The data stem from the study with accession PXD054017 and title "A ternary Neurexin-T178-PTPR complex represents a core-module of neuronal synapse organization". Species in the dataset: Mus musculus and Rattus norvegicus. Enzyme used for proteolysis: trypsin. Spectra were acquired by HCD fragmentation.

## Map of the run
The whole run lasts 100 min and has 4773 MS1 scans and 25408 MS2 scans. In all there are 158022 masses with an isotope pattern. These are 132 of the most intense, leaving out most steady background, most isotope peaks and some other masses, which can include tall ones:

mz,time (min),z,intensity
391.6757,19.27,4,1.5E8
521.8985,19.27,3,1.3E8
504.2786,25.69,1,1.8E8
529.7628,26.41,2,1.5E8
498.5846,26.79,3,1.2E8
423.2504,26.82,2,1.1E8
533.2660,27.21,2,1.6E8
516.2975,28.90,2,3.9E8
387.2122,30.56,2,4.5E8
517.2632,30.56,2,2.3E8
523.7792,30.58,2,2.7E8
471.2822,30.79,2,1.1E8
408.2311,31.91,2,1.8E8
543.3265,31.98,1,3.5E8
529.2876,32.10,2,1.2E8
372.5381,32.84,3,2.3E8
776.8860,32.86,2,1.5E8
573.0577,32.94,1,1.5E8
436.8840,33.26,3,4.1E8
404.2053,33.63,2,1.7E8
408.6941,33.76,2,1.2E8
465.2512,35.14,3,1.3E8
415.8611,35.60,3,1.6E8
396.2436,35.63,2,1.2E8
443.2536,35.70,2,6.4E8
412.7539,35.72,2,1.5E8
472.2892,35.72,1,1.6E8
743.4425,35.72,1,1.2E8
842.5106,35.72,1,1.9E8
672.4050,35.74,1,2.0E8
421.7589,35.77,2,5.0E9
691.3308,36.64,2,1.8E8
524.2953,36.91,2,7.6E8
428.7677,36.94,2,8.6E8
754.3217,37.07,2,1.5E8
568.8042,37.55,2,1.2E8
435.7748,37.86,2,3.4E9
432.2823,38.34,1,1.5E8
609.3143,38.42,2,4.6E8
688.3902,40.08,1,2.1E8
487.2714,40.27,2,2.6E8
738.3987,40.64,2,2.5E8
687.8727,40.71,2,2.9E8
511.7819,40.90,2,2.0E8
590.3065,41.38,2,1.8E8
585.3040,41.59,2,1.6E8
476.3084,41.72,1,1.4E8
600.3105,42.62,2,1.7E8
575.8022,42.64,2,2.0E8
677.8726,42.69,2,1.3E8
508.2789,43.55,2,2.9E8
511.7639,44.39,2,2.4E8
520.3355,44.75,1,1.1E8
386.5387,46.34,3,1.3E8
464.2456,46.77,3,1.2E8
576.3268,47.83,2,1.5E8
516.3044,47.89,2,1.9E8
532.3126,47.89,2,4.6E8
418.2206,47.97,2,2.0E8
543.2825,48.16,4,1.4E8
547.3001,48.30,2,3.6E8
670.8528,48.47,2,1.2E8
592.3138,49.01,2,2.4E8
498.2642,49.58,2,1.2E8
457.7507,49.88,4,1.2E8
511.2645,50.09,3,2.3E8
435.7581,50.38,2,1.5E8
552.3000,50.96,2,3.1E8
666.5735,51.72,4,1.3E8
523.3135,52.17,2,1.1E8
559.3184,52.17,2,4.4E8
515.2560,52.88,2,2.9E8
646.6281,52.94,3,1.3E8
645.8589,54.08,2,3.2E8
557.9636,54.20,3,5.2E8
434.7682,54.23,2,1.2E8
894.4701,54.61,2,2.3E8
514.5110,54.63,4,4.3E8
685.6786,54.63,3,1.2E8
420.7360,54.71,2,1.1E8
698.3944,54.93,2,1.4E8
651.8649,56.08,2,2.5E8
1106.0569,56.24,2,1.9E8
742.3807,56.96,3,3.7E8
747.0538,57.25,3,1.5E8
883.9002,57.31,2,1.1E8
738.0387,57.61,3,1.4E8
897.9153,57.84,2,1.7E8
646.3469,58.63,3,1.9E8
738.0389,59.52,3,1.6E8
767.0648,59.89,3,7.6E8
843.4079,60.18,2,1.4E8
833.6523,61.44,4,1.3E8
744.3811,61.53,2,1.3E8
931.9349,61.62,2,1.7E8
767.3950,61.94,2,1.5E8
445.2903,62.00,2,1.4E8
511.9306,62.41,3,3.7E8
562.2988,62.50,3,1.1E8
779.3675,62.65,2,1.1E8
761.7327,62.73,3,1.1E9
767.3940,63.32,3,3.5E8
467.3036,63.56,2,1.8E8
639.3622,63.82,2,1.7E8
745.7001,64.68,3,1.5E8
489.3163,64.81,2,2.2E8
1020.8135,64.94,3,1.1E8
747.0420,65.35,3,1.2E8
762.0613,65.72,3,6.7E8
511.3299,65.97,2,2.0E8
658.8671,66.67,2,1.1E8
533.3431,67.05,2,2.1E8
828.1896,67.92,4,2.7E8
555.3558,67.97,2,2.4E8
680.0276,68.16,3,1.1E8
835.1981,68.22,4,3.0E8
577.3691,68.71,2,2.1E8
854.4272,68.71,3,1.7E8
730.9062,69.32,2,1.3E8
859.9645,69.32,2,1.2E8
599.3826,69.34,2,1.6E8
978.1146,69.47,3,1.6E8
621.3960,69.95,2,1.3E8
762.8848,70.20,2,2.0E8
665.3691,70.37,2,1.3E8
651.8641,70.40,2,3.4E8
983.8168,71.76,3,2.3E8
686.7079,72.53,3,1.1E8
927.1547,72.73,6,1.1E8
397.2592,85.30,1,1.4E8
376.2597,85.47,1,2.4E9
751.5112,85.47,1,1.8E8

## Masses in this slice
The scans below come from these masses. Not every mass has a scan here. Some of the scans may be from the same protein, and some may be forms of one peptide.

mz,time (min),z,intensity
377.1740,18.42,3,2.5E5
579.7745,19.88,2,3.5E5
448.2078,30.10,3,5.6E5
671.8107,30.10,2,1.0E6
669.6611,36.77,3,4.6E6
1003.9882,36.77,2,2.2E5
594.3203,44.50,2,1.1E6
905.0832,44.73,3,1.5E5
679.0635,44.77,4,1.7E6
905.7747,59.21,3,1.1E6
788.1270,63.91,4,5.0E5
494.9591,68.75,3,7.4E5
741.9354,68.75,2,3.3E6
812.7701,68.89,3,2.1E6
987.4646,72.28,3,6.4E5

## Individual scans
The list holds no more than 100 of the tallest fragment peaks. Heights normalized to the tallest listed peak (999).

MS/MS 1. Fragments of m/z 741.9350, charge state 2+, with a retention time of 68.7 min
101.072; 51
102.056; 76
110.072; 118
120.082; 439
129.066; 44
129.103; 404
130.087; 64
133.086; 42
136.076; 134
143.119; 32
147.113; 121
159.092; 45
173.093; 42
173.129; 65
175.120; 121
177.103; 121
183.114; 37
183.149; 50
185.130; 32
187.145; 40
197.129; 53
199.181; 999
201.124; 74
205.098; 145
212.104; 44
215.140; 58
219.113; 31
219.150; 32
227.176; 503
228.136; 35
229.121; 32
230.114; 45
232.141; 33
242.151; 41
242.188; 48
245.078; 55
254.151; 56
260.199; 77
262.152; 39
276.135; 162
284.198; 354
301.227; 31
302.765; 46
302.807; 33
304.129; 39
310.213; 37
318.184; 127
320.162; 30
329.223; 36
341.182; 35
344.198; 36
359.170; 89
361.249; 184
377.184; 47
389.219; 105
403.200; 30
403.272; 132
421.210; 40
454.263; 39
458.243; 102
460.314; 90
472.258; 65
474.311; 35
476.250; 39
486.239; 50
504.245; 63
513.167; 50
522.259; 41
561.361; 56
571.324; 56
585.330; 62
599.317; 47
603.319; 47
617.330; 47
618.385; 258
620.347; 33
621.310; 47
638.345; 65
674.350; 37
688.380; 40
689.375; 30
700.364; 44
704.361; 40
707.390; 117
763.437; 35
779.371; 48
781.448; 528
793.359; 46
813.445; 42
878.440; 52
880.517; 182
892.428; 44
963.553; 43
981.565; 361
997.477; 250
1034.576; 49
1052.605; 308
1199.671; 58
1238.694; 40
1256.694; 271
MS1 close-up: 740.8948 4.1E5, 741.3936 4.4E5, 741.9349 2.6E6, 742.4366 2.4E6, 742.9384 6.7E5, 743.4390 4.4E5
Rank 1: LLGFATVYGTVTLK
Confidence: 0.99
From: Metabotropic glycine receptor (Gpr158, D4A6L0, Rattus norvegicus)
Matched peaks: 120.08 = Imm-F, 129.10 = y1-H2O, 130.09 = y1-NH3, 136.08 = Imm-Y, 147.11 = y1, 173.09 = int(AT), 173.13 = int(TV-CO), 177.10 = int(GF-CO), 183.11 = int(TV-H2O), 187.15 = int(TL-CO), 197.13 = int(TL-H2O), 199.18 = a2, 201.12 = int(TV), 205.10 = int(GF), 215.14 = int(TL), 219.11 = int(FA), 227.18 = b2, 242.19 = y2-H2O, 260.20 = y2, 276.14 = int(GFA), 284.20 = b3, 318.18 = int(LGF), 320.16 = int(FAT), 361.25 = y3, 377.18 = int(GFAT), 389.22 = int(LGFA), 421.21 = int(TVYG), 460.31 = y4, 561.36 = y5, 618.39 = y6, 763.44 = y7-H2O, 781.45 = y7, 880.52 = y8, 963.55 = y9-H2O, 981.57 = y9, 1052.61 = y10, 1199.67 = y11, 1238.69 = y12-H2O, 1256.69 = y12

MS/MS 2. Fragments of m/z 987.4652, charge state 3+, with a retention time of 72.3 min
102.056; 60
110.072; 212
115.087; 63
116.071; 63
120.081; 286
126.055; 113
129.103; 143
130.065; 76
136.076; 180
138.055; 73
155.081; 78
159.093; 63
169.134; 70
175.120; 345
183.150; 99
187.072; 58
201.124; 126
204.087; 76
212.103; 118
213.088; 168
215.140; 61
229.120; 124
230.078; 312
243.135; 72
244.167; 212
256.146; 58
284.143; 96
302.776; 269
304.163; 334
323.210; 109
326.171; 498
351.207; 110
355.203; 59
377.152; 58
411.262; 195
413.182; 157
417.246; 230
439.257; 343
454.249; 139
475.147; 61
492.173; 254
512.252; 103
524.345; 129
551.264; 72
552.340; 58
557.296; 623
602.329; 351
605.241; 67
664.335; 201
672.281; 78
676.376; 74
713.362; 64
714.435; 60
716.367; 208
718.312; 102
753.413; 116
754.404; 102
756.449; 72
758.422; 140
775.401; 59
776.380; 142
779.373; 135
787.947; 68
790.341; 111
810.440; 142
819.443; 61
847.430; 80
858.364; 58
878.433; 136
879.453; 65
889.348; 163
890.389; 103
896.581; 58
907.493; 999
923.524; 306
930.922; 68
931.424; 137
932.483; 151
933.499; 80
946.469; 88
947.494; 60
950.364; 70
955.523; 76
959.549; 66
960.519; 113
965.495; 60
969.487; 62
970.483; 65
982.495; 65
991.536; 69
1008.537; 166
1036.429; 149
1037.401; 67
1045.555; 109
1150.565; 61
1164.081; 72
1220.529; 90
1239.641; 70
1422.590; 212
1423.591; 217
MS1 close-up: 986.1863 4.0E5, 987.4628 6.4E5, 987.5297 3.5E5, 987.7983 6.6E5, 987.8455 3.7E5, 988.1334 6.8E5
Rank 1: DNFDIGEVC[Carbamidomethyl]PWEVYDLTPGPVPSEPK
Confidence: 0.90
From: Metabotropic glycine receptor (Gpr158, D4A6L0, Rattus norvegicus)
Matched peaks: 102.06 = Imm-E, 120.08 = Imm-F, 129.10 = y1-H2O, 136.08 = Imm-Y, 159.09 = Imm-W, 230.08 = b2, 244.17 = y2, 351.21 = int(PGPV), 355.20 = y3-H2O, 377.15 = b3, 413.18 = int(PWE), 454.25 = y9++, 475.15 = b4-NH3, 492.17 = b4, 512.25 = int(PWEV), 557.30 = y5, 753.41 = y7, 790.34 = int(PWEVYD), 810.44 = y8, 890.39 = b8, 907.49 = y9, 1008.54 = y10

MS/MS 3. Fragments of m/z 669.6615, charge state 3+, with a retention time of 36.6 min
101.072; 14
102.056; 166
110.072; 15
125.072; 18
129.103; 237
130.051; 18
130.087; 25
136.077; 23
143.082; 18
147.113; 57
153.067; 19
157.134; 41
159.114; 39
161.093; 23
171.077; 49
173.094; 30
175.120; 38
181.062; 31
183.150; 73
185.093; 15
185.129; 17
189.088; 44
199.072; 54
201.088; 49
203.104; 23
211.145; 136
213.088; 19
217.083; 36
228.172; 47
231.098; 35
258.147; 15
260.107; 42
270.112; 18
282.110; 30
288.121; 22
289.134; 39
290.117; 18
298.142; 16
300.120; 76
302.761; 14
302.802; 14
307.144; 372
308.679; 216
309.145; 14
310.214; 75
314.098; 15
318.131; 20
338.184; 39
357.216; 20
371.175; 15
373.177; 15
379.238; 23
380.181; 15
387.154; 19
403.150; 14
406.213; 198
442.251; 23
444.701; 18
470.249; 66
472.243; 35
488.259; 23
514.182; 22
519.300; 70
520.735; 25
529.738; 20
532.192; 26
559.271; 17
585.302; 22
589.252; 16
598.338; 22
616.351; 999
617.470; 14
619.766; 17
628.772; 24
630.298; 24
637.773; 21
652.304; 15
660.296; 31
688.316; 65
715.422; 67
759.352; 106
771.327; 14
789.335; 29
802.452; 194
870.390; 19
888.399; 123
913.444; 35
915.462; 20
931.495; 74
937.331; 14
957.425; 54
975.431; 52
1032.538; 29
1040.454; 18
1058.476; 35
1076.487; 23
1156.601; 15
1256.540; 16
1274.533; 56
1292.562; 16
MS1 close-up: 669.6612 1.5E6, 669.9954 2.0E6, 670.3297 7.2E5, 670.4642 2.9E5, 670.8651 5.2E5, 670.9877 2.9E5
Rank 1: VKEDSEAESTESVPLVC[Carbamidomethyl]K
Confidence: 0.99
From: Metabotropic glycine receptor (Gpr158, D4A6L0, Rattus norvegicus)
Matched peaks: 102.06 = Imm-E, 129.10 = y1-H2O, 130.09 = y1-NH3, 147.11 = y1, 161.09 = int(ST-CO), 171.08 = int(ST-H2O), 173.09 = int(EA-CO), 189.09 = int(ST), 199.07 = int(SE-H2O), 201.09 = int(EA), 203.10 = int(TE-CO), 211.15 = b2-NH3, 213.09 = int(TE-H2O), 217.08 = int(SE), 228.17 = b2, 231.10 = int(TE), 258.15 = int(KE), 260.11 = int(VC[Carbamidomethyl]), 270.11 = int(SEA-H2O), 288.12 = int(SEA), 289.13 = y2-H2O, 290.12 = y2-NH3, 300.12 = int(EST-H2O), 307.14 = y2, 308.68 = y5++, 310.21 = int(VPL), 318.13 = int(EST), 357.22 = b3, 371.18 = b7-H2O++, 380.18 = b7++, 403.15 = int(DSEA), 406.21 = y3, 444.70 = b8++, 472.24 = b4, 519.30 = y4, 529.74 = b10-H2O++, 559.27 = b5, 616.35 = y5, 637.77 = b12-H2O++, 688.32 = b6, 715.42 = y6, 759.35 = b7, 802.45 = y7, 870.39 = b8-H2O, 888.40 = b8, 931.50 = y8, 957.43 = b9-H2O, 975.43 = b9, 1032.54 = y9, 1058.48 = b10-H2O, 1076.49 = b10, 1274.53 = b12-H2O, 1292.56 = b12

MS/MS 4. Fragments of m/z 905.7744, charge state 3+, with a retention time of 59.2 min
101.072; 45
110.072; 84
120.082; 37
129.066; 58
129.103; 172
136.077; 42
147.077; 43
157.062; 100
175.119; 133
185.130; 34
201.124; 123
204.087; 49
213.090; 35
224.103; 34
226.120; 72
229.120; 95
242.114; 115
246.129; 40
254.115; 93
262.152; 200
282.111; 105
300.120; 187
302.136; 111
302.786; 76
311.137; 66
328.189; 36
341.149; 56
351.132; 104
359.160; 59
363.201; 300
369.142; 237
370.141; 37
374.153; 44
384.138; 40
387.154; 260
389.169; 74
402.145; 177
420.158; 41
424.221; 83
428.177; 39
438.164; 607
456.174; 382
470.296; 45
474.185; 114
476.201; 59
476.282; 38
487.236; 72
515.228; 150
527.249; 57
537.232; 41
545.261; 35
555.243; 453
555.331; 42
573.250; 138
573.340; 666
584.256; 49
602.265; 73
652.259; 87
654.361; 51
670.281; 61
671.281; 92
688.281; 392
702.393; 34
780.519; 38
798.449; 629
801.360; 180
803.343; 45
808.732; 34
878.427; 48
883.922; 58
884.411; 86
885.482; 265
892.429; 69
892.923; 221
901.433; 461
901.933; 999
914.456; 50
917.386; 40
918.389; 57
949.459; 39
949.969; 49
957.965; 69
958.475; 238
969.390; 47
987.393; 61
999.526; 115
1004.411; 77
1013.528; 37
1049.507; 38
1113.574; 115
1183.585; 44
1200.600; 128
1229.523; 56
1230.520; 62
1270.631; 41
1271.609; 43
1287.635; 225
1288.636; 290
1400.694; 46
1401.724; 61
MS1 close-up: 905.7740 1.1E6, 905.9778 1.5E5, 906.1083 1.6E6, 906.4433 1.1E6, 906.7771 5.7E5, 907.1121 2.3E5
Rank 1: [Gln->pyro-Glu]-QTSSSVDIIPGSC[Carbamidomethyl]ISSNNSPQPLTSR
Confidence: 0.99
From: Metabotropic glycine receptor (Gpr158, D4A6L0, Rattus norvegicus)
Matched peaks: 101.07 = Imm-Q, 175.12 = y1, 201.12 = int(IS), 213.09 = b2, 224.10 = int(PGS-H2O), 226.12 = int(PQ), 229.12 = int(DI), 242.11 = int(PGS), 262.15 = y2, 282.11 = b3-H2O, 300.12 = b3, 302.14 = int(SVD), 328.19 = int(VDI), 359.16 = a4, 363.20 = y3, 369.14 = b4-H2O, 387.15 = b4, 389.17 = int(SSVD), 402.15 = int(PGSC[Carbamidomethyl]), 456.17 = b5-H2O, 474.19 = b5, 476.28 = y4, 515.23 = int(PGSC[Carbamidomethyl]I), 545.26 = a6, 555.24 = b6-H2O, 555.33 = y5-H2O, 573.25 = b6, 573.34 = y5, 602.27 = int(PGSC[Carbamidomethyl]IS), 688.28 = b7, 798.45 = y7, 801.36 = b8, 885.48 = y8, 892.43 = y17-H2O++, 892.92 = y17-NH3++, 901.43 = y17++, 914.46 = b9, 949.46 = y18-NH3++, 949.97 = y18-NH3++ iso1, 957.97 = y18++, 999.53 = y9, 1113.57 = y10, 1183.59 = y11-NH3, 1200.60 = y11, 1287.64 = y12, 1288.64 = y12 iso1

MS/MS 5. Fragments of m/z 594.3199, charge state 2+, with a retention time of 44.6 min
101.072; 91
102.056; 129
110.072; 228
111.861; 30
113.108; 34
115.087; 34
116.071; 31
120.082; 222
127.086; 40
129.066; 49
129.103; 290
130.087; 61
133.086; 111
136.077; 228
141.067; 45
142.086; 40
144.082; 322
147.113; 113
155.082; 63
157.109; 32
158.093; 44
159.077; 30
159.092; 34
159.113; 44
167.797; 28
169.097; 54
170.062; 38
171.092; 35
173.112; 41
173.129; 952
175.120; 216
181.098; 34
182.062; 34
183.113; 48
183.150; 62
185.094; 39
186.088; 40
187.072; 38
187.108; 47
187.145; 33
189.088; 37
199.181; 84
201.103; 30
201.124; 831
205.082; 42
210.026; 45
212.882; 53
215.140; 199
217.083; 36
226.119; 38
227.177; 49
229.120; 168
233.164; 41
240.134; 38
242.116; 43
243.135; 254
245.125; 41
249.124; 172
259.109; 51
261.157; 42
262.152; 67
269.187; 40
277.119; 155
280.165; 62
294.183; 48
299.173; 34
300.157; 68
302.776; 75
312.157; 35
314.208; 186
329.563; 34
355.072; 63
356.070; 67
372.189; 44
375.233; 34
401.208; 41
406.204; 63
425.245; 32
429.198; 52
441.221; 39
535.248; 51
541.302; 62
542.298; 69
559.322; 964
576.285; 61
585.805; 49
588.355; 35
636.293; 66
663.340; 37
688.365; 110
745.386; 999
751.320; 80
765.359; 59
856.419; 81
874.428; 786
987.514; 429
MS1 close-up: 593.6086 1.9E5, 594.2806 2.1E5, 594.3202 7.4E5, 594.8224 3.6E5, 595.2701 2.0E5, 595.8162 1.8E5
Rank 1: SLLEGEPSISR
Confidence: 0.99
From: Metabotropic glycine receptor (Gpr158, D4A6L0, Rattus norvegicus)
Matched peaks: 102.06 = Imm-E, 157.11 = y1-H2O, 158.09 = y1-NH3, 159.08 = int(EG-CO), 173.13 = a2, 175.12 = y1, 183.11 = b2-H2O, 185.09 = int(PS), 187.07 = int(EG), 199.18 = int(LL-CO), 201.12 = b2, 215.14 = int(LE-CO), 227.18 = int(LL), 243.14 = int(LE), 245.13 = y2-NH3, 262.15 = y2, 280.17 = y5++, 300.16 = int(LEG), 314.21 = b3, 375.23 = y3, 425.25 = b4-H2O, 429.20 = int(LEGE), 542.30 = y5-NH3, 559.32 = y5, 585.81 = precursor-NH3++, 688.37 = y6, 745.39 = y7, 856.42 = y8-H2O, 874.43 = y8, 987.51 = y9

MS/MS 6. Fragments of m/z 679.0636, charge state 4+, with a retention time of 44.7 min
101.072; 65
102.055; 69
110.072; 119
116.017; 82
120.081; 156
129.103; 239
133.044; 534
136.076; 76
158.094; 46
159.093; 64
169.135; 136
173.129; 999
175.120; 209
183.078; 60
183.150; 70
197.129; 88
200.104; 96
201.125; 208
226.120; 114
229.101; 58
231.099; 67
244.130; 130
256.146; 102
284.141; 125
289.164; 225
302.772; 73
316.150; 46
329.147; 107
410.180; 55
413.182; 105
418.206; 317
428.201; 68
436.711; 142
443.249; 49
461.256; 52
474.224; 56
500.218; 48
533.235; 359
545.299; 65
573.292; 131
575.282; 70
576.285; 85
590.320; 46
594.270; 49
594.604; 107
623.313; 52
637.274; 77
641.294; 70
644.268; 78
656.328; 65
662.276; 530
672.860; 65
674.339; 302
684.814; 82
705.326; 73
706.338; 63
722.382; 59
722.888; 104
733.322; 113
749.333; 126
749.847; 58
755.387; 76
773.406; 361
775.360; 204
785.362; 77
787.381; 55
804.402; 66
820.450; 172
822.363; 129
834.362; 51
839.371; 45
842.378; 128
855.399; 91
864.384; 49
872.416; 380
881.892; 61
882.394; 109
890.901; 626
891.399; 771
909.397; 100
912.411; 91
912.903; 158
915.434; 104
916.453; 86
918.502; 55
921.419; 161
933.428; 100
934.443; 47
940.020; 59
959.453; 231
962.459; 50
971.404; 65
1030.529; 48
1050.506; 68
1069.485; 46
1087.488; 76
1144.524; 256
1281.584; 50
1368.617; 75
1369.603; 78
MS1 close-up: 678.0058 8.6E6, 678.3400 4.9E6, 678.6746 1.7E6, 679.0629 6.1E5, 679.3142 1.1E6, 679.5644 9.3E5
Rank 1: SIDKTEVC[Carbamidomethyl]PWESHGQSPLEDENR
Confidence: 0.99
From: Metabotropic glycine receptor (Gpr158, D4A6L0, Rattus norvegicus)
Matched peaks: 101.07 = Imm-Q, 102.06 = Imm-E, 110.07 = Imm-H, 133.04 = Imm-C(cam), 158.09 = y1-NH3, 159.09 = Imm-W, 173.13 = a2, 175.12 = y1, 201.13 = b2, 231.10 = int(TE), 244.13 = int(DK), 256.15 = int(PW-CO), 284.14 = int(PW), 289.16 = y2, 316.15 = b3, 410.18 = int(SHGQ), 413.18 = int(PWE), 418.21 = y3, 428.20 = y7-NH3++, 436.71 = y7++, 474.22 = int(DKTE), 500.22 = int(PWES), 533.24 = y4, 545.30 = b5, 594.27 = y15+++, 637.27 = int(PWESH), 641.29 = y11++, 644.27 = y5-H2O, 656.33 = b6-H2O, 662.28 = y5, 674.34 = b6, 684.81 = y12++, 749.33 = y13++, 755.39 = b7-H2O, 773.41 = b7, 775.36 = y6, 785.36 = b13++, 842.38 = y14++, 855.40 = y7-NH3, 872.42 = y7, 881.89 = y15-H2O++, 882.39 = y15-NH3++, 890.90 = y15++, 891.40 = y15++ iso1, 912.41 = b16-H2O++, 912.90 = b16-NH3++, 915.43 = b8-H2O, 921.42 = b16++, 933.43 = b8, 959.45 = y8, 1069.49 = y9-H2O, 1144.52 = y10, 1281.58 = y11, 1368.62 = y12

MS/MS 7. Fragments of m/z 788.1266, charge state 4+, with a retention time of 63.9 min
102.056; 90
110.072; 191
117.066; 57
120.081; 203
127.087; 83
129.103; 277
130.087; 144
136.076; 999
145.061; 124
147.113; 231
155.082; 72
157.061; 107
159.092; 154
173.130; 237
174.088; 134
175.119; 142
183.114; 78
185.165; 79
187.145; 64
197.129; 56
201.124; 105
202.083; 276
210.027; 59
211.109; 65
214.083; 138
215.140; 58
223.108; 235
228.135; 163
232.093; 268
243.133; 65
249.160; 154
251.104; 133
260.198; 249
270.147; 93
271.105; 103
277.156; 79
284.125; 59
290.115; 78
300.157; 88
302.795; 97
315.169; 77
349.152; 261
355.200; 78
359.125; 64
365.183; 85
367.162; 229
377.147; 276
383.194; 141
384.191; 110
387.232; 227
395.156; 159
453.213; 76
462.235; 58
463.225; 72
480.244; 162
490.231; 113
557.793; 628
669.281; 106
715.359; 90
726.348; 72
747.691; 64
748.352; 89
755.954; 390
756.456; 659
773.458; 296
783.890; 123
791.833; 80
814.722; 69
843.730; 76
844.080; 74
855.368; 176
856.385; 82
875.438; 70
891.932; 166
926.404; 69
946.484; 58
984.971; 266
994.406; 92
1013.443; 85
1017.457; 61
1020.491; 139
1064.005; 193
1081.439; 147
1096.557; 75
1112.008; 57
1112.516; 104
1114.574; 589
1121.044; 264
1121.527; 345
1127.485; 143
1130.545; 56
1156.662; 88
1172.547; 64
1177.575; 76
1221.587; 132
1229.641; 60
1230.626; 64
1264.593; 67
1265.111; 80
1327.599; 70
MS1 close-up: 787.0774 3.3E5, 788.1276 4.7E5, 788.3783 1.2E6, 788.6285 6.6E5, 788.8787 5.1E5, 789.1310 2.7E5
Rank 1: SGSYLNSSINSAWSEHSLDPEDIRDELK
Confidence: 0.99
From: Metabotropic glycine receptor (Gpr158, D4A6L0, Rattus norvegicus)
Matched peaks: 102.06 = Imm-E, 110.07 = Imm-H, 117.07 = a2, 129.10 = y1-H2O, 130.09 = y1-NH3, 136.08 = Imm-Y, 145.06 = b2, 147.11 = y1, 159.09 = Imm-W, 173.13 = int(SI-CO), 174.09 = int(NS-CO), 183.11 = int(SI-H2O), 201.12 = int(SI), 202.08 = int(NS), 214.08 = b3-H2O, 215.14 = int(EL-CO), 223.11 = int(SY-CO), 228.14 = int(LN), 232.09 = b3, 243.13 = int(EL), 249.16 = int(YL-CO), 251.10 = int(SY), 260.20 = y2, 277.16 = int(YL), 315.17 = int(LNS), 367.16 = a4, 377.15 = b4-H2O, 387.23 = y6++, 395.16 = b4, 453.21 = int(HSLD), 490.23 = b5-H2O, 557.79 = y9++, 715.36 = y12++, 726.35 = int(PEDIRD), 747.69 = y19+++, 773.46 = y6, 783.89 = y13++, 891.93 = y15++, 984.97 = y16++, 1020.49 = y17++, 1064.01 = y18++, 1096.56 = y9-H2O, 1112.01 = y19-H2O++, 1112.52 = y19-NH3++, 1114.57 = y9, 1121.04 = y19++, 1177.58 = y20++, 1264.59 = y22++

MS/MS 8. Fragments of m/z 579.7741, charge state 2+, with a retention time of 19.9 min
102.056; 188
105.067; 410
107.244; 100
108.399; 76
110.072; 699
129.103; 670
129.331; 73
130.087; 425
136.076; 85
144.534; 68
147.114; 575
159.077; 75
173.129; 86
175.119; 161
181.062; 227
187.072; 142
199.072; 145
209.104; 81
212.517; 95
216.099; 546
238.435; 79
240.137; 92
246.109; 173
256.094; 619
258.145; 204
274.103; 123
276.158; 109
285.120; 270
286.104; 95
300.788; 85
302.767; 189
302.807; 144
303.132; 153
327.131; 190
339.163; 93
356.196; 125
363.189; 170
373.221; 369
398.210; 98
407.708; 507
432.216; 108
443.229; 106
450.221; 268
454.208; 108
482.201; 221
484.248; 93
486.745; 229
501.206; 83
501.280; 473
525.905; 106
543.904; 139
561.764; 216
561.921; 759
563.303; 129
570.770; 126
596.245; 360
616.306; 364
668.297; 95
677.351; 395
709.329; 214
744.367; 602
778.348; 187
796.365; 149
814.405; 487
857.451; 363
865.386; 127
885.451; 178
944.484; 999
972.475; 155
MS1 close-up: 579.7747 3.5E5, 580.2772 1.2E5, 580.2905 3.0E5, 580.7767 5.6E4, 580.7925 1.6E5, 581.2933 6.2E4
Rank 1: [Formyl]-SASAHNLSSEK
Confidence: 0.85
From: Metabotropic glycine receptor (Gpr158, D4A6L0, Rattus norvegicus)
Matched peaks: 102.06 = Imm-E, 110.07 = Imm-H, 129.10 = y1-H2O, 130.09 = y1-NH3, 147.11 = y1, 159.08 = a2, 187.07 = b2, 209.10 = int(AH), 246.11 = a3, 256.09 = b3-H2O, 258.15 = y2-H2O, 274.10 = b3, 276.16 = y2, 327.13 = b4-H2O, 363.19 = y3, 407.71 = y7++, 432.22 = y4-H2O, 443.23 = y8++, 450.22 = y4, 454.21 = a5, 482.20 = b5, 486.75 = y9++, 563.30 = y5, 570.77 = precursor-H2O++, 596.25 = b6, 677.35 = y6, 709.33 = b7, 778.35 = b8-H2O, 796.37 = b8, 814.41 = y7, 865.39 = b9-H2O, 885.45 = y8, 972.48 = y9

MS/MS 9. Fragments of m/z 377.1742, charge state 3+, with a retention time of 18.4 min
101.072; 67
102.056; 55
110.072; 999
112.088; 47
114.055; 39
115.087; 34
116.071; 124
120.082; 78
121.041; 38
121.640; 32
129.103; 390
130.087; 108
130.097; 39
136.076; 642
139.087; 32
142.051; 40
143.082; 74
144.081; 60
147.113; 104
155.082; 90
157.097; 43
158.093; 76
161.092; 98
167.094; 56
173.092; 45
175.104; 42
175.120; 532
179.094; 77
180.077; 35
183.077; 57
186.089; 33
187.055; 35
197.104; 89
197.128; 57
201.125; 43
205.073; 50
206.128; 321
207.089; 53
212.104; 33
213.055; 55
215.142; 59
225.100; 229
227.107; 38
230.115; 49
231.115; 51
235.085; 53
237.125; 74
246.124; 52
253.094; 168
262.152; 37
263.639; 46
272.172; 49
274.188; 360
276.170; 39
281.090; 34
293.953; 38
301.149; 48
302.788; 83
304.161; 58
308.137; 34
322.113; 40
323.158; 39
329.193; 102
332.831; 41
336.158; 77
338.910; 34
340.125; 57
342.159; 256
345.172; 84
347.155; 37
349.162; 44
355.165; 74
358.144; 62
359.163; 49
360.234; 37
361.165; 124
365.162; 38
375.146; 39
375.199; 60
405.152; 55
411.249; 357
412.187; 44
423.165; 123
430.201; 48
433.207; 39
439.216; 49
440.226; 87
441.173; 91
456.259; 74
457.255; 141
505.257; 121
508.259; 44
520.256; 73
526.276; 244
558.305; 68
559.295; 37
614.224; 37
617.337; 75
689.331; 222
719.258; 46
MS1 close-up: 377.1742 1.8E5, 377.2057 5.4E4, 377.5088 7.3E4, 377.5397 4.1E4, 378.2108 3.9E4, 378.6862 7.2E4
Rank 1: [Formyl]-SHSTYDHVR
Confidence: 0.90
From: Metabotropic glycine receptor (Gpr158, D4A6L0, Rattus norvegicus)
Matched peaks: 110.07 = Imm-H, 112.09 = Imm-R-NH3, 136.08 = Imm-Y, 158.09 = y1-NH3, 175.12 = y1, 206.13 = y3++, 225.10 = a2, 235.09 = b2-H2O, 253.09 = b2, 263.64 = y4++, 274.19 = y2, 322.11 = b3-H2O, 340.13 = b3, 345.17 = y5++, 411.25 = y3, 423.17 = b4-H2O, 430.20 = y7-H2O++, 439.22 = y7++, 441.17 = b4, 508.26 = y4-H2O, 526.28 = y4, 689.33 = y5, 719.26 = b6

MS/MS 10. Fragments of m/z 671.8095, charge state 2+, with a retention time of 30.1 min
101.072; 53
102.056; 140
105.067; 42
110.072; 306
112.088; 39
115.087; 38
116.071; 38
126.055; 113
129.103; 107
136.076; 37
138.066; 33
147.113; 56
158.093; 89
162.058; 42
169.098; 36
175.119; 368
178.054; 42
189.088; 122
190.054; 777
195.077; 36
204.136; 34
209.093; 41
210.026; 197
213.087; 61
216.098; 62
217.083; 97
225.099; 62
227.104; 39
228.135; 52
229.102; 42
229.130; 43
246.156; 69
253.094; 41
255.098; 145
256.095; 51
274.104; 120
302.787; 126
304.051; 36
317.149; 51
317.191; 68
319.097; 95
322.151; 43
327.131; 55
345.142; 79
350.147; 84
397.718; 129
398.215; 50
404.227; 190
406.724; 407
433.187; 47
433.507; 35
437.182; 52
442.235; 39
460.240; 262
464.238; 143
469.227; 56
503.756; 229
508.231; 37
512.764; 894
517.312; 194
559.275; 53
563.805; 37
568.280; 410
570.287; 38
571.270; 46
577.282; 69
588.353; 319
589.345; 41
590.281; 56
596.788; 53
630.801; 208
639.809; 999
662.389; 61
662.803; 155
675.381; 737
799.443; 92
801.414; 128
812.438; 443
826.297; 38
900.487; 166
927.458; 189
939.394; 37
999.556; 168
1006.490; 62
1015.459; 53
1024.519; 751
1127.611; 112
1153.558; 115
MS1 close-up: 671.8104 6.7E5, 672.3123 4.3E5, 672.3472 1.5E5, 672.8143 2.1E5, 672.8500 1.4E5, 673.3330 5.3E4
Rank 1: [Acetyl]-M[Oxidation]EPDHSALSAAR
Confidence: 0.99
From: Teneurin transmembrane protein 4 (Tenm4, A0ABK0LJN5, Rattus norvegicus)
Matched peaks: 102.06 = Imm-E, 110.07 = Imm-H, 112.09 = Imm-R-NH3, 158.09 = y1-NH3, 162.06 = a1, 175.12 = y1, 190.05 = b1, 209.09 = int(EP-H2O), 213.09 = int(PD), 225.10 = int(HS), 227.10 = int(EP), 229.13 = y2-NH3, 246.16 = y2, 253.09 = int(DH), 255.10 = b2-CH4SO, 317.19 = y3, 319.10 = b2, 350.15 = int(PDH), 397.72 = y8-H2O++, 398.22 = y8-NH3++, 404.23 = y4, 406.72 = y8++, 437.18 = int(PDHS), 464.24 = y9++, 503.76 = y10-H2O++, 512.76 = y10++, 517.31 = y5, 568.28 = y11-H2O++, 577.28 = y11++, 588.35 = y6, 639.81 = precursor-CH4SO++, 662.80 = precursor-H2O++, 675.38 = y7, 812.44 = y8, 826.30 = b7, 927.46 = y9, 939.39 = b8, 1024.52 = y10, 1153.56 = y11

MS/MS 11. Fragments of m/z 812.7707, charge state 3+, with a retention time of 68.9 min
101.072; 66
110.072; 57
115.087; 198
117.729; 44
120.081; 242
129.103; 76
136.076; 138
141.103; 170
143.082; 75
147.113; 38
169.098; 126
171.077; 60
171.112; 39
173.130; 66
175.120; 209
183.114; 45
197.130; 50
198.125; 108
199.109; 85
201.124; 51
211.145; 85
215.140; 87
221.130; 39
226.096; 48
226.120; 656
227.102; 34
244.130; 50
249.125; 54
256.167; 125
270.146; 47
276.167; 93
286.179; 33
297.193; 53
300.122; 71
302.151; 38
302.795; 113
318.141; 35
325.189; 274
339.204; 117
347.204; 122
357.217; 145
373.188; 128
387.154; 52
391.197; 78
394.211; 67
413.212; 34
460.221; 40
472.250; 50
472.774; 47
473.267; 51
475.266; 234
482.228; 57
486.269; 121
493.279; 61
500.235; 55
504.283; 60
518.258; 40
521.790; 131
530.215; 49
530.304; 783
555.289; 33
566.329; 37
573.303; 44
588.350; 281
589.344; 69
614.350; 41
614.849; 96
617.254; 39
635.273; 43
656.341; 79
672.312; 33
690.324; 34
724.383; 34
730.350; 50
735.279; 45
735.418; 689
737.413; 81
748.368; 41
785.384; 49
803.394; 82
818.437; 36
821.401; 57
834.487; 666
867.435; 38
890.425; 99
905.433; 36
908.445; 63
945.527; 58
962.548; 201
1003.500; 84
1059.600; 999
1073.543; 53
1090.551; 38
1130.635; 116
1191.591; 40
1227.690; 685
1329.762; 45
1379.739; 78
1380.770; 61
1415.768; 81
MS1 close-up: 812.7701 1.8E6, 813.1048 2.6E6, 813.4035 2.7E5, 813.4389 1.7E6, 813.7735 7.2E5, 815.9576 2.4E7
Rank 1: AAITFSTESLSTPAPQVFLQATR
Confidence: 0.99
From: Metabotropic glycine receptor (Gpr158, D4A6L0, Rattus norvegicus)
Matched peaks: 101.07 = Imm-Q, 115.09 = a2, 120.08 = Imm-F, 141.10 = int(PA-CO), 143.08 = b2, 169.10 = int(PA), 171.11 = int(TP-CO), 173.13 = int(SL-CO), 175.12 = y1, 183.11 = int(SL-H2O), 197.13 = int(IT-H2O), 198.13 = int(PQ-CO), 199.11 = int(TP), 201.12 = int(SL), 215.14 = int(IT), 221.13 = int(TF-CO), 226.12 = int(PQ), 249.13 = int(TF), 256.17 = b3, 270.15 = int(TPA), 276.17 = y2, 286.18 = int(AIT), 325.19 = int(PQV), 339.20 = b4-H2O, 347.20 = y3, 357.22 = b4, 394.21 = int(PAPQ), 472.77 = y8-H2O++, 473.27 = y8-NH3++, 475.27 = y4, 486.27 = b5-H2O, 493.28 = int(PAPQV), 504.28 = b5, 521.79 = y9-NH3++, 530.30 = y9++, 573.30 = b6-H2O, 588.35 = y5, 614.35 = y11++, 735.42 = y6, 803.39 = b8-H2O, 821.40 = b8, 834.49 = y7, 890.43 = b9-H2O, 908.45 = b9, 945.53 = y8-NH3, 962.55 = y8, 1059.60 = y9, 1090.55 = b11-H2O, 1130.64 = y10, 1191.59 = b12-H2O, 1227.69 = y11, 1415.77 = y13

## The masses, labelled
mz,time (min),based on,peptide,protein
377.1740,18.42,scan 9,[Formyl]-SHSTYDHVR,Gpr158
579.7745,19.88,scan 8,[Formyl]-SASAHNLSSEK,Gpr158
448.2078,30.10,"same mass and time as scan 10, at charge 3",[Acetyl]-M[Oxidation]EPDHSALSAAR,Tenm4
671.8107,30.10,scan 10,[Acetyl]-M[Oxidation]EPDHSALSAAR,Tenm4
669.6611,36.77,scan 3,VKEDSEAESTESVPLVC[Carbamidomethyl]K,Gpr158
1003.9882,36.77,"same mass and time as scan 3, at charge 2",VKEDSEAESTESVPLVC[Carbamidomethyl]K,Gpr158
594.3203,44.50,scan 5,SLLEGEPSISR,Gpr158
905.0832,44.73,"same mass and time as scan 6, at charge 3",SIDKTEVC[Carbamidomethyl]PWESHGQSPLEDENR,Gpr158
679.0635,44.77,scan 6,SIDKTEVC[Carbamidomethyl]PWESHGQSPLEDENR,Gpr158
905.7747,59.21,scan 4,[Gln->pyro-Glu]-QTSSSVDIIPGSC[Carbamidomethyl]ISSNNSPQPLTSR,Gpr158
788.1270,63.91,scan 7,SGSYLNSSINSAWSEHSLDPEDIRDELK,Gpr158
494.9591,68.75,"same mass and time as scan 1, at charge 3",LLGFATVYGTVTLK,Gpr158
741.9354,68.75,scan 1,LLGFATVYGTVTLK,Gpr158
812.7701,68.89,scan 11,AAITFSTESLSTPAPQVFLQATR,Gpr158
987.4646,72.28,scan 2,DNFDIGEVC[Carbamidomethyl]PWEVYDLTPGPVPSEPK,Gpr158

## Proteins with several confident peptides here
- Scans 1, 2, 3, 4, 5, 6, 7, 8, 9 and 11: 10 peptides of Metabotropic glycine receptor (Gpr158, D4A6L0, Rattus norvegicus). These scans cover residues 163-196, 489-502, 692-719, 817-825, 861-889, 995-1020, 1061-1083 and 1139-1164 of its 1202 residues.